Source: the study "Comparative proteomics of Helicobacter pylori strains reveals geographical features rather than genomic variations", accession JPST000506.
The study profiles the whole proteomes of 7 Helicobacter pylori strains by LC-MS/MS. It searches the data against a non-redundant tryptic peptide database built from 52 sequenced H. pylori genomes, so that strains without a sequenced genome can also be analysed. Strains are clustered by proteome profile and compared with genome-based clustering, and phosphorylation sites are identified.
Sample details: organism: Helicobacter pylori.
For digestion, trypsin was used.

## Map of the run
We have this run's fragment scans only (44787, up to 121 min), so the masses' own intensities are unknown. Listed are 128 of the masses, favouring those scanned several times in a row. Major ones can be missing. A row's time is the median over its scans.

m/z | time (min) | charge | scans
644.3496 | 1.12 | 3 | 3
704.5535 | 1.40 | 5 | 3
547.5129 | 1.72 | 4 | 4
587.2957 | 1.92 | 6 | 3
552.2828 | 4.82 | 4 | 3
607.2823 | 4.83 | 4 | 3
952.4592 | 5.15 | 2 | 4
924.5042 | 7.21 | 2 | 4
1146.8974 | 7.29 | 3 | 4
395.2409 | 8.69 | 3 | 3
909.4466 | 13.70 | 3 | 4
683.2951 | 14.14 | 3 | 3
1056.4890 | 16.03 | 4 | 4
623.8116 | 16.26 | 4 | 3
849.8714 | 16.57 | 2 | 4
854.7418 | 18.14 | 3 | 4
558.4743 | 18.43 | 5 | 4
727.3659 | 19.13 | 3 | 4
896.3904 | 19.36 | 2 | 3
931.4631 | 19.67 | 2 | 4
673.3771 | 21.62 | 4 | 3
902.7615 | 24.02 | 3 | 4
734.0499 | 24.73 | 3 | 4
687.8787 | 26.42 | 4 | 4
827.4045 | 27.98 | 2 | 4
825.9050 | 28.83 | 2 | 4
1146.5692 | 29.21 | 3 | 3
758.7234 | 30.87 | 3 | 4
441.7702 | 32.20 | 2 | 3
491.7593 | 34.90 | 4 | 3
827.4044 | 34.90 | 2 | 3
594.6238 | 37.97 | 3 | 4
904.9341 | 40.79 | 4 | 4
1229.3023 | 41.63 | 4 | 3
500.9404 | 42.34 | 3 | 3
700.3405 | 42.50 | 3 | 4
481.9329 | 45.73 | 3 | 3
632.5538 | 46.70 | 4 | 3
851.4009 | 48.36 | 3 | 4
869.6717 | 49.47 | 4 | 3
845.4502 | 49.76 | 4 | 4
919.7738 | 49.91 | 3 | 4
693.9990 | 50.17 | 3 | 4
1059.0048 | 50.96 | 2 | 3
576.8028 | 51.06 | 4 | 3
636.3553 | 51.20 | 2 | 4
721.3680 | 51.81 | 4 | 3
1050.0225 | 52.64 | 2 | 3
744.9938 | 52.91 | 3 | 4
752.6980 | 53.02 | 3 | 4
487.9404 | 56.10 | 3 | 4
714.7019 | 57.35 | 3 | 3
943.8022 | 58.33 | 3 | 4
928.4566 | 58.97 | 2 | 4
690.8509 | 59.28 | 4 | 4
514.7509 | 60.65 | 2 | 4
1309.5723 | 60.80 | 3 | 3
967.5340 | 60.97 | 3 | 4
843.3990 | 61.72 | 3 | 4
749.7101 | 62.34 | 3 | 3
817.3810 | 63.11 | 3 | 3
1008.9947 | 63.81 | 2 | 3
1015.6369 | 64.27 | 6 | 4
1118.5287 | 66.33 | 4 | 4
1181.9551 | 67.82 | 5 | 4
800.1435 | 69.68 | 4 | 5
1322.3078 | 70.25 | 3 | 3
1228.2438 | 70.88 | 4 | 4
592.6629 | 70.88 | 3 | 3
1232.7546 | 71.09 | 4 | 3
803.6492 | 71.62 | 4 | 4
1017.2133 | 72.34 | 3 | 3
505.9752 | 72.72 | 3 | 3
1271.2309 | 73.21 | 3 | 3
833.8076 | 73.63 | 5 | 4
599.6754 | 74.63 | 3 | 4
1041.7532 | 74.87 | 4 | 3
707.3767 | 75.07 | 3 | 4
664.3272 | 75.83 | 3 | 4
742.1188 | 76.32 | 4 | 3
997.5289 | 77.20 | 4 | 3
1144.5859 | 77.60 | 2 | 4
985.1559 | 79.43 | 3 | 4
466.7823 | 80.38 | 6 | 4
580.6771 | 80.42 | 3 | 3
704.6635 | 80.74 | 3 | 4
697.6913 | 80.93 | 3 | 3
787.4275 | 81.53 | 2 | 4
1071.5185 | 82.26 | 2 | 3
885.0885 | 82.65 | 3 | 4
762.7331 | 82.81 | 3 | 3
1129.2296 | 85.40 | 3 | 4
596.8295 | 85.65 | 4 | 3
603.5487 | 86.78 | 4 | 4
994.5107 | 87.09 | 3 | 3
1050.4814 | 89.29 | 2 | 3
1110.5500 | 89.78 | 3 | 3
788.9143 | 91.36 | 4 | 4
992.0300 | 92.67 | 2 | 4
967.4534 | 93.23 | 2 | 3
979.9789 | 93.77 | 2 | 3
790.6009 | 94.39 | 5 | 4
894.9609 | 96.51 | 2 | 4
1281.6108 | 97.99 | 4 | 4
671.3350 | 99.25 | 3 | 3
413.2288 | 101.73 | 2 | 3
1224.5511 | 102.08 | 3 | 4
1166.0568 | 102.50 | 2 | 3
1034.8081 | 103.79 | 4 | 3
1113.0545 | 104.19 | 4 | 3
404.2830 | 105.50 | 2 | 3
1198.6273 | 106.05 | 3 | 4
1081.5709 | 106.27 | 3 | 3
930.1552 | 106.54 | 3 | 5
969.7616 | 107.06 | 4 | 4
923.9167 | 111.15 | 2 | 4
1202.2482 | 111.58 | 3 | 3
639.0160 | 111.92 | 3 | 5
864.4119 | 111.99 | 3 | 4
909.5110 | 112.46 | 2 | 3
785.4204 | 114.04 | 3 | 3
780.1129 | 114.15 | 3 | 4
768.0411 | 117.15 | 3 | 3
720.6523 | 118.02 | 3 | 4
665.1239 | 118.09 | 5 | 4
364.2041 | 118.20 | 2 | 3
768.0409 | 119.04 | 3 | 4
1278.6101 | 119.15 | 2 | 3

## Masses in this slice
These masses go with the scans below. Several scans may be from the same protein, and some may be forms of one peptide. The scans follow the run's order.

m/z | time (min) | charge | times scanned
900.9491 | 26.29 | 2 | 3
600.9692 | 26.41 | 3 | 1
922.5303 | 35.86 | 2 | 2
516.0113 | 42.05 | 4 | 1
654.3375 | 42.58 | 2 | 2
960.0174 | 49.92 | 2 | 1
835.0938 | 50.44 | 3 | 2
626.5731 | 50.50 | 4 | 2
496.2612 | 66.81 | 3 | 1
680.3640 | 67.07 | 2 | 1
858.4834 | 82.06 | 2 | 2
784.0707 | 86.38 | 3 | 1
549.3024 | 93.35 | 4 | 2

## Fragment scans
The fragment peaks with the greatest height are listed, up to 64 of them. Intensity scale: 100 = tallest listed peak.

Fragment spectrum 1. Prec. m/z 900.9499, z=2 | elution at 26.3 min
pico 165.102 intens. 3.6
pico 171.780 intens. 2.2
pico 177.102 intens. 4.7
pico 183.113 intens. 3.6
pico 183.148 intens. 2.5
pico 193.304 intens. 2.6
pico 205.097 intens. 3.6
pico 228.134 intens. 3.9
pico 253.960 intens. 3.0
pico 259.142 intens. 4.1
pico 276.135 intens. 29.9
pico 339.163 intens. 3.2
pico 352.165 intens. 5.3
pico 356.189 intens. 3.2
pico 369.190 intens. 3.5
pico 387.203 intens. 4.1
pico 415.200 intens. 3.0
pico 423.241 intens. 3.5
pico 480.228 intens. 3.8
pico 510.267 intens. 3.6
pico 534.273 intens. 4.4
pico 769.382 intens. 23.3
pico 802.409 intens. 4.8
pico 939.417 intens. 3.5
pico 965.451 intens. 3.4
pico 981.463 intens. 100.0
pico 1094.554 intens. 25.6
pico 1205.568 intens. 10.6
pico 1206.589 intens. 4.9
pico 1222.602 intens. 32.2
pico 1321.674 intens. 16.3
Call: GFFQVQLPDGTTAYTR - 0.99
Protein: Flagellar basal-body rod protein FlgG (flgG, A0A3G5AM91)
Fragment assignments:
981.463: y9
1222.602: y11
276.135: int(FQ)
1094.554: y10
769.382: y7
1321.674: y12
352.165: b3
177.102: a2
259.142: y2-NH3
228.134: int(QV)
480.228: b4
205.097: b2
510.267: y4
356.189: int(QVQ)

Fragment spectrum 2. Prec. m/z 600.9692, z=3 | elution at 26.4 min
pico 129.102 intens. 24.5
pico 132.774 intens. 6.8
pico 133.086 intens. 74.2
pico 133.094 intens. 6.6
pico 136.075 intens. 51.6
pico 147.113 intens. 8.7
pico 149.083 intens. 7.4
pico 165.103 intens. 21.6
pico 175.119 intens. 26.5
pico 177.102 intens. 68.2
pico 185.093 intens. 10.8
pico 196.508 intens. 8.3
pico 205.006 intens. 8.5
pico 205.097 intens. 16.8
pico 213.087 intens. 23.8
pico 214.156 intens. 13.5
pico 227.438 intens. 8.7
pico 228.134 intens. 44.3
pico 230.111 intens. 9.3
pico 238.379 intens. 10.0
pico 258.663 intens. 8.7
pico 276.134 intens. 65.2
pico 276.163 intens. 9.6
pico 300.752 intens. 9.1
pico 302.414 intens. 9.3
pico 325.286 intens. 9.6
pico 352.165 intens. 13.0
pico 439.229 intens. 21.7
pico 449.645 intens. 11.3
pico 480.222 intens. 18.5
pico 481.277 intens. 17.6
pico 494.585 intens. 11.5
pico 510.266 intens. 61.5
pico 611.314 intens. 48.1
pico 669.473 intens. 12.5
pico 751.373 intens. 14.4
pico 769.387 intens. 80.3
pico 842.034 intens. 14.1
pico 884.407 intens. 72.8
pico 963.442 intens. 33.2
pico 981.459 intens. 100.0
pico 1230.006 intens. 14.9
Same neutral mass as scan 1, at another charge and at about the same time. Shared peaks include that scan's b2, b3, b4, y4, y7 and y9.
Call: GFFQVQLPDGTTAYTR - 0.99
Protein: Flagellar basal-body rod protein FlgG (flgG, A0A3G5AM91)
Fragment assignments:
981.459: y9
769.387: y7
884.407: y8
177.102: a2
276.134: int(FQ)
510.266: y4
136.075: Y immonium
611.314: y5
228.134: int(QV)
963.442: y9-H2O
175.119: y1
213.087: int(PD)
439.229: y3
480.222: b4
205.097: b2
751.373: y7-H2O
352.165: b3
185.093: int(PD-CO)
276.163: y2

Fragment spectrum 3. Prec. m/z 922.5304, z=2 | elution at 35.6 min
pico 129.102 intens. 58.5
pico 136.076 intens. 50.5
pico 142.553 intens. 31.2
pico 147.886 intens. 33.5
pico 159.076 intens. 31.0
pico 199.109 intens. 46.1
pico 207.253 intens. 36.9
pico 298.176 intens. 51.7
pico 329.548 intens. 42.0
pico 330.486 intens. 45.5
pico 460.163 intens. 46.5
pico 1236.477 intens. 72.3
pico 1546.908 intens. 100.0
Call: VPTPNVSLVDLSLSFKK - 0.60; or other - 0.40
Protein: Glyceraldehyde-3-phosphate dehydrogenase (AA973_06115, A0A1A9HC52), if the peptide is right
Fragment assignments:
1546.908: y14
129.102: y1-H2O
298.176: b3

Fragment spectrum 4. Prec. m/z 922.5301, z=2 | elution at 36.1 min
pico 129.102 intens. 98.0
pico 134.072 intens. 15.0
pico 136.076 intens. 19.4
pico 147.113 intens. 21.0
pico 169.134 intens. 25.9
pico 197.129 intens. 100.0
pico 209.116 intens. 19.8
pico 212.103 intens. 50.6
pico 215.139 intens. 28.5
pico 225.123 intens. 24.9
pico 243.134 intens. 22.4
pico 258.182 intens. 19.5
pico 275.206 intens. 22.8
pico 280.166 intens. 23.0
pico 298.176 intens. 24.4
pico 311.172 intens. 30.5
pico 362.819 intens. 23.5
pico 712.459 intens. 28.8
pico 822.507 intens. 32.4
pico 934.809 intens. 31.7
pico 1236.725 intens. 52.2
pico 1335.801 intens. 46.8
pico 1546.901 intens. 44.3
Call: VPTPNVSLVDLSLSFKK - 0.90
Protein: Glyceraldehyde-3-phosphate dehydrogenase (AA973_06115, A0A1A9HC52)
Fragment assignments:
197.129: b2
129.102: y1-H2O
1236.725: y11
212.103: int(PN)
1546.901: y14
822.507: y7
311.172: int(PNV)
169.134: a2
298.176: b3
280.166: b3-H2O
275.206: y2
147.113: y1
258.182: y2-NH3

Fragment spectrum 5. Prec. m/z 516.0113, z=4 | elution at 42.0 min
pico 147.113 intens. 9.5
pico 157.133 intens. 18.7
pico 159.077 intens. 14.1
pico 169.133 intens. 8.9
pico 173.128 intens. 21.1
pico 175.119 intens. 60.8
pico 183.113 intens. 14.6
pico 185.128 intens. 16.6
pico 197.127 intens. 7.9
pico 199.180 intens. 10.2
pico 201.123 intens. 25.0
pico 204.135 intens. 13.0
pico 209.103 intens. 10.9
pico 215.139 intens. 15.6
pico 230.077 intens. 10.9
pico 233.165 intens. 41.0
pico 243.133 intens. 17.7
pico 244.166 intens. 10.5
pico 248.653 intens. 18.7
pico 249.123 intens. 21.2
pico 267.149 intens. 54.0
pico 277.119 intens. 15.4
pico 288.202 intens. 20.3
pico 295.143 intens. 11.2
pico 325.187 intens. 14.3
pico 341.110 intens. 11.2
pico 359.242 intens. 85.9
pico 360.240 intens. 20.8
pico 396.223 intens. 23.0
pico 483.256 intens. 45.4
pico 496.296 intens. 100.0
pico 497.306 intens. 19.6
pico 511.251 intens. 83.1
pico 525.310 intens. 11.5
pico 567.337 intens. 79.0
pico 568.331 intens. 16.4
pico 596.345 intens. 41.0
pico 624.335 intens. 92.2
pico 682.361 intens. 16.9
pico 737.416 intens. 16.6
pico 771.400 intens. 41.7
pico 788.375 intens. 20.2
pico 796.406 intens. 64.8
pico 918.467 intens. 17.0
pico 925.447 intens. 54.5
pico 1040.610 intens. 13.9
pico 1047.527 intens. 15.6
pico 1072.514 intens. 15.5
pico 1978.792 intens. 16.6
Call: unassigned

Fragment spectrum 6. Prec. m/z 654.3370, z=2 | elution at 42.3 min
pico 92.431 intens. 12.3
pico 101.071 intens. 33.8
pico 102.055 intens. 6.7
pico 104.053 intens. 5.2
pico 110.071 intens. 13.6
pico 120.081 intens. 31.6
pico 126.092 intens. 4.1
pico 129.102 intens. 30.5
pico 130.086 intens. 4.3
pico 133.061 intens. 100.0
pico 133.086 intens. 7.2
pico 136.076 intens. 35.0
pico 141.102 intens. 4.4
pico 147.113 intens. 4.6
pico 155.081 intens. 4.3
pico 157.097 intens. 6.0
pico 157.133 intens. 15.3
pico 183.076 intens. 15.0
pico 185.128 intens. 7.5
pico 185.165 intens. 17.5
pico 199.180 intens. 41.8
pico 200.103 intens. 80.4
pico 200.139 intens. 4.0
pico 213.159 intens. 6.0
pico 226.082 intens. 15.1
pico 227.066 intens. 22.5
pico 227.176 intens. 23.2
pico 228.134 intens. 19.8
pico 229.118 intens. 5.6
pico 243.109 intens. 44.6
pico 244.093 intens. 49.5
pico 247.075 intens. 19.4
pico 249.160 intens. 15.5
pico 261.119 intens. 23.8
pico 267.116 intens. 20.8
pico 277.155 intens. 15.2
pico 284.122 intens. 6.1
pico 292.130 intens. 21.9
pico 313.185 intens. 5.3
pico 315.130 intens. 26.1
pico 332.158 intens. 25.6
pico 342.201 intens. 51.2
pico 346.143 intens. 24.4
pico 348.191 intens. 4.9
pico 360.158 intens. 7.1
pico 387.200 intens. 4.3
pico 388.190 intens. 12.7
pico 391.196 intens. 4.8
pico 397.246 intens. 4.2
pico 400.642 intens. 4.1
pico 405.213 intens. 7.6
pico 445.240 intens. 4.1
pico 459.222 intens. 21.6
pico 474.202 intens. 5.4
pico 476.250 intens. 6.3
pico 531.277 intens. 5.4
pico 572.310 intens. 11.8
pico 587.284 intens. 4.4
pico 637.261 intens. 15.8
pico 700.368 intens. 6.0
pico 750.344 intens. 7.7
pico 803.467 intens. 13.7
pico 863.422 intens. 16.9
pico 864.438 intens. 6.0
Call: LIDMVQYIAQN - 0.99
Protein: a variant or close relative of Glyceraldehyde-3-phosphate dehydrogenase (AA973_06115, A0A1A9HC52)
Fragment assignments:
133.061: y1
342.201: b3
244.093: y2-NH3
243.109: y2-H2O
199.180: a2
136.076: Y immonium
101.071: Q immonium
315.130: y3-NH3
332.158: y3
346.143: int(DMV)
261.119: y2
227.176: b2
459.222: int(IDMV)
572.310: b5
405.213: int(QYI)
360.158: int(IDM)
476.250: int(QYIA)
700.368: b6
474.202: int(DMVQ)
313.185: int(IAQ)
104.053: M immonium
348.191: int(YIA)
391.196: int(VQY)
445.240: y4

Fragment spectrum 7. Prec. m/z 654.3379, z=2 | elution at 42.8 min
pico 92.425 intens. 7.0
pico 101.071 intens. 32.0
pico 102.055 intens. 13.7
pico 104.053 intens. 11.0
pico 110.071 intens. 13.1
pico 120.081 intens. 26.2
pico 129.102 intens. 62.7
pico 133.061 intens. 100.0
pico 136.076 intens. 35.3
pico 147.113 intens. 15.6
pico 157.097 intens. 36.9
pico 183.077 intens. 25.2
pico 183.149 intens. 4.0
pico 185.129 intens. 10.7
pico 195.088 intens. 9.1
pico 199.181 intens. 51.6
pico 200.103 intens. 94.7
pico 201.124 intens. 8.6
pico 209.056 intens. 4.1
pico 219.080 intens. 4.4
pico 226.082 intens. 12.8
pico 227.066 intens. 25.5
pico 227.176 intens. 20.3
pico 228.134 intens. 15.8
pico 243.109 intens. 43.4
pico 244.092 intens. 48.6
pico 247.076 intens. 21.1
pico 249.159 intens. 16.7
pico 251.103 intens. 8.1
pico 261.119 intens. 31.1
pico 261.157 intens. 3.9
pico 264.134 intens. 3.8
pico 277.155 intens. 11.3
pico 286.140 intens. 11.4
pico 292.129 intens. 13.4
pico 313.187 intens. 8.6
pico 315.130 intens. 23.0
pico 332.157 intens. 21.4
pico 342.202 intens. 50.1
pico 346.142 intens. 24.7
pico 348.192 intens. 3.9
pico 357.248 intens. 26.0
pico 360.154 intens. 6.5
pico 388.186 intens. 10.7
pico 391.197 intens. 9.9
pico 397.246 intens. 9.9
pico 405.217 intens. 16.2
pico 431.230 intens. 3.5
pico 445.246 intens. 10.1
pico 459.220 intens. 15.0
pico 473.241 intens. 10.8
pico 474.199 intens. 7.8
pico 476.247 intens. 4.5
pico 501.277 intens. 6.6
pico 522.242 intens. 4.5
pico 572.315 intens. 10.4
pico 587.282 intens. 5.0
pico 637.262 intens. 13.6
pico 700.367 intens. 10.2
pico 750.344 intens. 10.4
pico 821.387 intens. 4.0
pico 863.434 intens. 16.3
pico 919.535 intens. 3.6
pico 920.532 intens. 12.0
The same precursor as scan 6. The peaks in common include scan 6's b2, b3, b5, b6, y1, y2, y3 and y4.
Call: LIDMVQYIAQN - 0.99
Protein: a variant or close relative of Glyceraldehyde-3-phosphate dehydrogenase (AA973_06115, A0A1A9HC52)
Fragment assignments:
133.061: y1
199.181: a2
342.202: b3
244.092: y2-NH3
243.109: y2-H2O
136.076: Y immonium
101.071: Q immonium
261.119: y2
346.142: int(DMV)
315.130: y3-NH3
332.157: y3
227.176: b2
863.434: b7
405.217: int(QYI)
459.220: int(IDMV)
104.053: M immonium
473.241: b4
572.315: b5
700.367: b6
445.246: y4
391.197: int(VQY)
313.187: int(IAQ)
474.199: int(DMVQ)
360.154: int(IDM)
522.242: int(MVQY)
476.247: int(QYIA)
348.192: int(YIA)

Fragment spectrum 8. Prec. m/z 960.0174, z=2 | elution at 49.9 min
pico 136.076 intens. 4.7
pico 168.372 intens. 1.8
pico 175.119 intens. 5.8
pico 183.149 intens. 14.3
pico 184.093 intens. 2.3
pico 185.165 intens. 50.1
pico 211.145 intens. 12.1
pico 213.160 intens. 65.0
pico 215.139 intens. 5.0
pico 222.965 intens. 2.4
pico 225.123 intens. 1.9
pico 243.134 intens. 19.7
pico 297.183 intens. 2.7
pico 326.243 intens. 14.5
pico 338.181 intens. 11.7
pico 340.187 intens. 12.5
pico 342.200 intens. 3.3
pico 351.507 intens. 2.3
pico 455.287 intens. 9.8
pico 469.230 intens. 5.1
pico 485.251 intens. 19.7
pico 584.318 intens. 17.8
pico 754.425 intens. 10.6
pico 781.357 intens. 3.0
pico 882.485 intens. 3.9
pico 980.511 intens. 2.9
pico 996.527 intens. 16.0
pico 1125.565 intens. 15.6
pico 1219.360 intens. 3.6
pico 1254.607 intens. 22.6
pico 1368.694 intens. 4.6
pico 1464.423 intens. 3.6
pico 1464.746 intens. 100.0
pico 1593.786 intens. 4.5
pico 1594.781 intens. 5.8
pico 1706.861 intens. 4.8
Call: LVLEPLEENQGIVFYR - 0.99
Protein: UDP-3-O-acyl-N-acetylglucosamine deacetylase (lpxC, Q9ZM50)
Fragment assignments:
1464.746: y12
213.160: b2
185.165: a2
1254.607: y10
243.134: int(LE)
485.251: y3
584.318: y4
996.527: y8
1125.565: y9
326.243: b3
183.149: int(PL-CO)
340.187: int(LEP)
211.145: int(PL)
338.181: y2
754.425: y6
455.287: b4
1594.781: y13 isotope
175.119: y1
469.230: int(EPLE)
215.139: int(LE-CO)
1706.861: y14
136.076: Y immonium
1593.786: y13
882.485: y7
342.200: int(VLE)
225.123: int(LE-H2O)

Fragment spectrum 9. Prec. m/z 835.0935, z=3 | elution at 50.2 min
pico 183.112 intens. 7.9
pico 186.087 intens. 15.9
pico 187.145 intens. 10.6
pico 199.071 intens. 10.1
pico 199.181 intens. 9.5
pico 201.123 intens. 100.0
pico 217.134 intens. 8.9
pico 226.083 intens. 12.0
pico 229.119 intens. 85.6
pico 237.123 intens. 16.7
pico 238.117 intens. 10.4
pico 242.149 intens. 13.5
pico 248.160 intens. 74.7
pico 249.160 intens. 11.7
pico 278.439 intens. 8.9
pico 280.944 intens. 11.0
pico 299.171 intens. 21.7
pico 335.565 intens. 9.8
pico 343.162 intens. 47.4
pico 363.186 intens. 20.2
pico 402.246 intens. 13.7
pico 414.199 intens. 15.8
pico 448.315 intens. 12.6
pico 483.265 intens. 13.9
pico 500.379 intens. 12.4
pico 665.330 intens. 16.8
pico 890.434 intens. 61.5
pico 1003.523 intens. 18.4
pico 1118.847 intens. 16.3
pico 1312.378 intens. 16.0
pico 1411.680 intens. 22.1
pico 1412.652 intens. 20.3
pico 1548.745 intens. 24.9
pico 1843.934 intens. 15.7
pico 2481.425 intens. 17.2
Call: VENALLTTIHSYTNDQNLLDTK - 0.90
Protein: Glyceraldehyde-3-phosphate dehydrogenase (AA973_06115, A0A1A9HC52)
Fragment assignments:
201.123: a2
229.119: b2
248.160: y2
343.162: b3
1548.745: y13
1411.680: y12
299.171: int(NAL)
363.186: y3
186.087: int(NA)
414.199: b4
249.160: y2 isotope

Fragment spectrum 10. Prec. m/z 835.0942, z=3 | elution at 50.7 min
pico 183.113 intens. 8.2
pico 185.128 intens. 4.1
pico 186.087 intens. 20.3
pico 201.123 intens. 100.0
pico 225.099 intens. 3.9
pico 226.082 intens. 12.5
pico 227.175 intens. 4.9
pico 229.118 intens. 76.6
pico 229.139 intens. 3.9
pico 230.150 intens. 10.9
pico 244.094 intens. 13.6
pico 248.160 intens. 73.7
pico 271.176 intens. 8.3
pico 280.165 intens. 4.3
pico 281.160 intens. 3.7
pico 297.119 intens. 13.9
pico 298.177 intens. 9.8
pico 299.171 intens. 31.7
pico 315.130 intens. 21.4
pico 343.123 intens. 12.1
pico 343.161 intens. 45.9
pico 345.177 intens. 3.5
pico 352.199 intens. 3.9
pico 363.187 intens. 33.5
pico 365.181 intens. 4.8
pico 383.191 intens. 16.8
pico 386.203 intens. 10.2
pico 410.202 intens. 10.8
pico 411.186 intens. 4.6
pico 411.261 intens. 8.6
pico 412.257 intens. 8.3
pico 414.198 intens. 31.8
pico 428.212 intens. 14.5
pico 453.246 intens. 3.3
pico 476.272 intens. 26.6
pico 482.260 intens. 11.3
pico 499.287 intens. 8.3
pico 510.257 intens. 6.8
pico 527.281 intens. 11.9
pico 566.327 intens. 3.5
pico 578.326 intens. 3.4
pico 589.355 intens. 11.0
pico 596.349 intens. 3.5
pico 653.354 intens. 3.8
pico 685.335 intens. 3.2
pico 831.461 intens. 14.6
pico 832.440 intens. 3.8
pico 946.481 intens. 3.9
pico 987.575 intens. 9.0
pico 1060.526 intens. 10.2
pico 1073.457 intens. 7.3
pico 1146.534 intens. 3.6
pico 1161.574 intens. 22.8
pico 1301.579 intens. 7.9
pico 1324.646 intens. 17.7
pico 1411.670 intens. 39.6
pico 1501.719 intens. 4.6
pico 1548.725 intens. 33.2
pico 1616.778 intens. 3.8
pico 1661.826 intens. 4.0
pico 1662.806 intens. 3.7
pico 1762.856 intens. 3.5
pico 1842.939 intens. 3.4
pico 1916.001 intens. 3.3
Same precursor as scan 9. Shared peaks include that scan's b2, b3, b4, y2, y3, y12 and y13.
Call: VENALLTTIHSYTNDQNLLDTK - 0.99
Protein: Glyceraldehyde-3-phosphate dehydrogenase (AA973_06115, A0A1A9HC52)
Fragment assignments:
201.123: a2
229.118: b2
248.160: y2
343.161: b3
1411.670: y12
363.187: y3
1548.725: y13
414.198: b4
299.171: int(NAL)
476.272: y4
1161.574: y10
315.130: int(ENA)
186.087: int(NA)
1324.646: y11
831.461: y7
428.212: int(ENAL)
297.119: int(ENA-H2O)
244.094: int(EN)
226.082: int(EN-H2O)
527.281: b5
589.355: y5
230.150: y2-H2O
386.203: a4
1060.526: y9
499.287: a5
412.257: int(NALL)
510.257: b5-NH3
227.175: int(LL)
185.128: int(AL)
1661.826: y14
946.481: y8
225.099: int(HS)
352.199: y6++
1662.806: y14 isotope
345.177: y3-H2O
1762.856: y15
453.246: int(TTIH)

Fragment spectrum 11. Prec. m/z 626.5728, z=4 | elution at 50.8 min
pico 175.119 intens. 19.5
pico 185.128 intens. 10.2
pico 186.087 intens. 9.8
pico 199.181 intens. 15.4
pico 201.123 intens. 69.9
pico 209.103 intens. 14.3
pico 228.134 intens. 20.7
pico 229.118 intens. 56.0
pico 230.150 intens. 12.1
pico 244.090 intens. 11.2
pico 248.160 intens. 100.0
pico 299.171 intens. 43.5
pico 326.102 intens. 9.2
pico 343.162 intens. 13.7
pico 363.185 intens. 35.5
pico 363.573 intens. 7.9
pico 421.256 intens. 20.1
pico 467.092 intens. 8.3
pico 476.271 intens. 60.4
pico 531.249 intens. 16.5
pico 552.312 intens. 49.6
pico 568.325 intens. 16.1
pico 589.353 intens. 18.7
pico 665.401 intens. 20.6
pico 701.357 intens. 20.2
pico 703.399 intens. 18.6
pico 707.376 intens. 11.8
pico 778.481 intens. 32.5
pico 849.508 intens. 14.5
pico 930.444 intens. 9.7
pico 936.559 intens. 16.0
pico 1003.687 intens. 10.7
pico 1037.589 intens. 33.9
The same neutral mass as scan 10, in a different charge state and at about the same time. The peaks in common include that scan's b2, b3, y2, y3, y4 and y5.
Call: VENALLTTIHSYTNDQNLLDTK - 0.90
Protein: Glyceraldehyde-3-phosphate dehydrogenase (AA973_06115, A0A1A9HC52)
Fragment assignments:
248.160: y2
201.123: a2
476.271: y4
229.118: b2
299.171: int(NAL)
363.185: y3
228.134: int(NL)
589.353: y5
703.399: y6
343.162: b3
230.150: y2-H2O
244.090: int(EN)
185.128: int(AL)
186.087: int(NA)

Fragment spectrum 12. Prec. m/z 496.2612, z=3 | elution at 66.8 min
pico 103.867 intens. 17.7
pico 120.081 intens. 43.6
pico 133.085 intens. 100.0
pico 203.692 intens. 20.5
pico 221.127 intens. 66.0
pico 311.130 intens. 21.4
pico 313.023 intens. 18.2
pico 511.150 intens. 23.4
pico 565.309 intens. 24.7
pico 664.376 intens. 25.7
Call: TFGFLQEVNYLR - 0.60; or other - 0.40
Protein: UDP-3-O-acyl-N-acetylglucosamine deacetylase (lpxC, Q9ZM50), if the peptide is right
Fragment assignments:
221.127: a2
120.081: F immonium
664.376: y5
565.309: y4

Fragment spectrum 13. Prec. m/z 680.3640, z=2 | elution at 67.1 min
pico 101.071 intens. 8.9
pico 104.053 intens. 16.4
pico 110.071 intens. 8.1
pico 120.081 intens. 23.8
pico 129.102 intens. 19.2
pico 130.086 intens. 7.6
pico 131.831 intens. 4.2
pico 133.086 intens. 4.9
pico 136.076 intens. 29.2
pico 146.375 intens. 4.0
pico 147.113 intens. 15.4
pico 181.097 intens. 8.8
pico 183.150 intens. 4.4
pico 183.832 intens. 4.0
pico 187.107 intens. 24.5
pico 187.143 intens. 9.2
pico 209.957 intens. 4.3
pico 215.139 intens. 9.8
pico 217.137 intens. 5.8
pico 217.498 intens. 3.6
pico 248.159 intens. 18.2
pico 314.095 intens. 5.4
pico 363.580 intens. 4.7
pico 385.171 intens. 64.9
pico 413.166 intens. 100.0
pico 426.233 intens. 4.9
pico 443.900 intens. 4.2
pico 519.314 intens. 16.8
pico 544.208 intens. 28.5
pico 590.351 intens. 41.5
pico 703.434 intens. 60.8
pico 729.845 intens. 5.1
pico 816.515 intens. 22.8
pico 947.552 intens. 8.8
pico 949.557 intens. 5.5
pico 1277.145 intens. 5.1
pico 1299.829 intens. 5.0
Call: [Gln->pyro-Glu]-QSDVMIIAGTLTK - 0.99
Protein: NADH-quinone oxidoreductase subunit B (nuoB, O25851)
Fragment assignments:
413.166: b4
385.171: a4
703.434: y7
590.351: y6
544.208: b5
816.515: y8
129.102: y1-H2O
248.159: y2
519.314: y5
104.053: M immonium
147.113: y1
215.139: int(TL)
187.143: int(TL-CO)
101.071: Q immonium
947.552: y9
130.086: y1-NH3
314.095: b3

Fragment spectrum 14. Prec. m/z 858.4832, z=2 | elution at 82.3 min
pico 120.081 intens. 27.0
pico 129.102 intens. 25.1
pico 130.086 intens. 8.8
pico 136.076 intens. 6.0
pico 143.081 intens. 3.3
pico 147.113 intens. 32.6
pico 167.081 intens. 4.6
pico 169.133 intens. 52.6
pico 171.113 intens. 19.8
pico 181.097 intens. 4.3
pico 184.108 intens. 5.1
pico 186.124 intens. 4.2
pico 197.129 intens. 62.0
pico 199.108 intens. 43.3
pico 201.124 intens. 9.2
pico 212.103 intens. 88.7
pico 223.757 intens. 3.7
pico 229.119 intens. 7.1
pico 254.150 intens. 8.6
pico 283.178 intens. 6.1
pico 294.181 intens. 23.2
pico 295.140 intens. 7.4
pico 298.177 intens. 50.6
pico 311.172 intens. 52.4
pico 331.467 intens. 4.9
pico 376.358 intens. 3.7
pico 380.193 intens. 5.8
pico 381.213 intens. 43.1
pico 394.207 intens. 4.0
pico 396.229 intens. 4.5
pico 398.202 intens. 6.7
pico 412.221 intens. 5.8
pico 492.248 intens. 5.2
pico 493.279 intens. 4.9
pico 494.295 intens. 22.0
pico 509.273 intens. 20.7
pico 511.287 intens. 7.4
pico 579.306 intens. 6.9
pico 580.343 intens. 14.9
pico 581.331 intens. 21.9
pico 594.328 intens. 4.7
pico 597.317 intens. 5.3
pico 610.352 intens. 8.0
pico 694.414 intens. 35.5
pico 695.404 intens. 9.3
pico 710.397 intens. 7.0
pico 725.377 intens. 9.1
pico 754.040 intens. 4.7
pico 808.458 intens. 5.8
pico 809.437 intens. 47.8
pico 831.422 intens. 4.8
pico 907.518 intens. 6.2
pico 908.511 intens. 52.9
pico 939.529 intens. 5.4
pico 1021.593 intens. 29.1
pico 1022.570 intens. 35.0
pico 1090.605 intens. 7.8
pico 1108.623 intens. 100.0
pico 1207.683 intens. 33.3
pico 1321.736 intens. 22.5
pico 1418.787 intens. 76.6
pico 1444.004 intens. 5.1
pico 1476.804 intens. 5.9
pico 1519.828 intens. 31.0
Relative to scan 4, this peptide measures about 128.09 Da lighter. Shared peaks include that scan's b2, b3 and y1. Shifted by that mass: that scan's y7 to 694.414 (y6 here), y11 to 1108.623 (y10 here), y14 to 1418.787 (y13 here).
Call: VPTPNVSLVDLSLSFK - 0.99
Protein: Glyceraldehyde-3-phosphate dehydrogenase (AA973_06115, A0A1A9HC52)
Fragment assignments:
1108.623: y10
212.103: int(PN)
1418.787: y13
197.129: b2
908.511: y8
169.133: a2
311.172: int(PNV)
298.177: b3
809.437: y7
199.108: int(PT)
381.213: y3
694.414: y6
1207.683: y11
147.113: y1
1519.828: y14
1021.593: y9
120.081: F immonium
129.102: y1-H2O
294.181: y2
1321.736: y12
494.295: y4
581.331: y5
509.273: b5
171.113: int(PT-CO)
201.124: int(SL)
130.086: y1-NH3
610.352: int(PNVSLV)
1090.605: y10-H2O
511.287: int(PNVSL)
229.119: int(DL)
398.202: int(PNVS)
907.518: b9
412.221: int(TPNV)
808.458: b8
492.248: b5-NH3
184.108: int(PN-CO)
181.097: int(PT-H2O)

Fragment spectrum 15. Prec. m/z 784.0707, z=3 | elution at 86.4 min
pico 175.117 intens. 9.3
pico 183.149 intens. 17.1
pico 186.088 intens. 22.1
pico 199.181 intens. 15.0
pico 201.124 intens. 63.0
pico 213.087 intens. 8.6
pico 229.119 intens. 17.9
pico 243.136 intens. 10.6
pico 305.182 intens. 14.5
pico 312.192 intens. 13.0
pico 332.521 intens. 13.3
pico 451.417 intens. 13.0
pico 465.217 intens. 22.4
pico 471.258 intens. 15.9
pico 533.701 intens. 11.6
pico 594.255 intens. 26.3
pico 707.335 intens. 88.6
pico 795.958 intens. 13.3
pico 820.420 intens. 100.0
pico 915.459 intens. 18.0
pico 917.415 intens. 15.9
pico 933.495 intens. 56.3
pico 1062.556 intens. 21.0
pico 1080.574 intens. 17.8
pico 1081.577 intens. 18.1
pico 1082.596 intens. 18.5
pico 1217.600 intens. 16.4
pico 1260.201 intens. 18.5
Call: DINKLDFSVANAEIIIEC[Carbamidomethyl]TGK - 0.99
Protein: Glyceraldehyde-3-phosphate dehydrogenase (AA973_06115, A0A1A9HC52)
Fragment assignments:
820.420: y7
707.335: y6
201.124: a2
933.495: b8
594.255: y5
465.217: y4
186.088: int(AN)
1062.556: y9
915.459: b8-H2O
229.119: b2
1217.600: b11
471.258: b4
305.182: y3
243.136: int(EI)

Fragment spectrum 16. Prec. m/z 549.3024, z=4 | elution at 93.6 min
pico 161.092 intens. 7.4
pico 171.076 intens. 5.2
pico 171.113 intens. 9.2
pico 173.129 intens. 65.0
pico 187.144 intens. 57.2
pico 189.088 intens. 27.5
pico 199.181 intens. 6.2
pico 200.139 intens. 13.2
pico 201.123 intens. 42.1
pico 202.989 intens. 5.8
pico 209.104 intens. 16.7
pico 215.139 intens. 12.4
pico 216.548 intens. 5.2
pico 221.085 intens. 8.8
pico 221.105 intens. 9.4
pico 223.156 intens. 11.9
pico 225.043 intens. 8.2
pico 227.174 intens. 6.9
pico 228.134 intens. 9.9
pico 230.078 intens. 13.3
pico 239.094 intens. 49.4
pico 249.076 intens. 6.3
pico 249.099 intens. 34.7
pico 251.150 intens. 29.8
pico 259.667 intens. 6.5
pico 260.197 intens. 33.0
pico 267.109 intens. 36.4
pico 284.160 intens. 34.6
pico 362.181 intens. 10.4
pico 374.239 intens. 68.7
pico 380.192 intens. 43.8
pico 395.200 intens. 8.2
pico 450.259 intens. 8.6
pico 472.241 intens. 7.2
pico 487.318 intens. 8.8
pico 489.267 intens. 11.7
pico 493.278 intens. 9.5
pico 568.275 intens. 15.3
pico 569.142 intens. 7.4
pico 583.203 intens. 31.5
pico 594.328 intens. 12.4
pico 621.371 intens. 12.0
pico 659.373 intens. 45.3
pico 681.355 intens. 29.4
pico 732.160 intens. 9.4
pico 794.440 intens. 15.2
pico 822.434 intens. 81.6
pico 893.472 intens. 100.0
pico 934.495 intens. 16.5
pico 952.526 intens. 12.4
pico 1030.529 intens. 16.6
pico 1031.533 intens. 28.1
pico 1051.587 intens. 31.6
Call: ISTIEHLLSAVHAYGIDNLK - 0.99
Protein: UDP-3-O-acyl-N-acetylglucosamine deacetylase (lpxC, Q9ZM50)
Fragment assignments:
893.472: y8
822.434: y7
374.239: y3
173.129: a2
187.144: int(TI-CO)
659.373: y6
380.192: int(IEH)
201.123: b2
267.109: int(EH)
249.099: int(EH-H2O)
284.160: b3-H2O
260.197: y2
251.150: int(HL)
681.355: b6
189.088: int(ST)
209.104: int(HA)
1030.529: y9
794.440: b7
230.078: int(DN)
200.139: int(NL-CO)
215.139: int(TI)
223.156: int(HL-CO)
489.267: y4
362.181: int(IEH-H2O)
228.134: int(NL)
493.278: int(IEHL)
171.113: int(AV)
395.200: int(SAVH)
161.092: int(ST-CO)
472.241: y4-NH3
227.174: int(LL)
199.181: int(LL-CO)
171.076: int(ST-H2O)

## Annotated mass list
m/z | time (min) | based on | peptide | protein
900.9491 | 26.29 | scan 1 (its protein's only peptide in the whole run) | GFFQVQLPDGTTAYTR | flgG (rests on one peptide)
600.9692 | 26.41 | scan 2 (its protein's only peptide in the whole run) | GFFQVQLPDGTTAYTR | flgG (rests on one peptide)
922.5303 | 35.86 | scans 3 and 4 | VPTPNVSLVDLSLSFKK | Glyceraldehyde-3-phosphate dehydrogenase (A0A1A9HC52)
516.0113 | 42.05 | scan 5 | no label | -
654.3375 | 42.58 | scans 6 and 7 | LIDMVQYIAQN | a variant or close relative of Glyceraldehyde-3-phosphate dehydrogenase (A0A1A9HC52)
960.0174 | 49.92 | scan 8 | LVLEPLEENQGIVFYR | lpxC
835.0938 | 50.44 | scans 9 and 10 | VENALLTTIHSYTNDQNLLDTK | Glyceraldehyde-3-phosphate dehydrogenase (A0A1A9HC52)
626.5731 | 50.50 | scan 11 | VENALLTTIHSYTNDQNLLDTK | Glyceraldehyde-3-phosphate dehydrogenase (A0A1A9HC52)
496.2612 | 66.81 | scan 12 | TFGFLQEVNYLR (uncertain) | lpxC, if the peptide is right
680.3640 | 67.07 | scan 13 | [Gln->pyro-Glu]-QSDVMIIAGTLTK | nuoB
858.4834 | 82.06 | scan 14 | VPTPNVSLVDLSLSFK | Glyceraldehyde-3-phosphate dehydrogenase (A0A1A9HC52)
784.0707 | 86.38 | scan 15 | DINKLDFSVANAEIIIEC[Carbamidomethyl]TGK | Glyceraldehyde-3-phosphate dehydrogenase (A0A1A9HC52)
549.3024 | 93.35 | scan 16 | ISTIEHLLSAVHAYGIDNLK | lpxC

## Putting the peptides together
- Scans 4, 6, 7, 9, 10, 11, 14 and 15: 5 peptides of Glyceraldehyde-3-phosphate dehydrogenase (AA973_06115, A0A1A9HC52) or of its close relatives. Scan 3 may belong here too.
- Scans 8 and 16: 2 peptides of UDP-3-O-acyl-N-acetylglucosamine deacetylase (lpxC, Q9ZM50). These scans cover residues 25-40 and 70-89 of its 295 residues. Scan 12 may belong here too.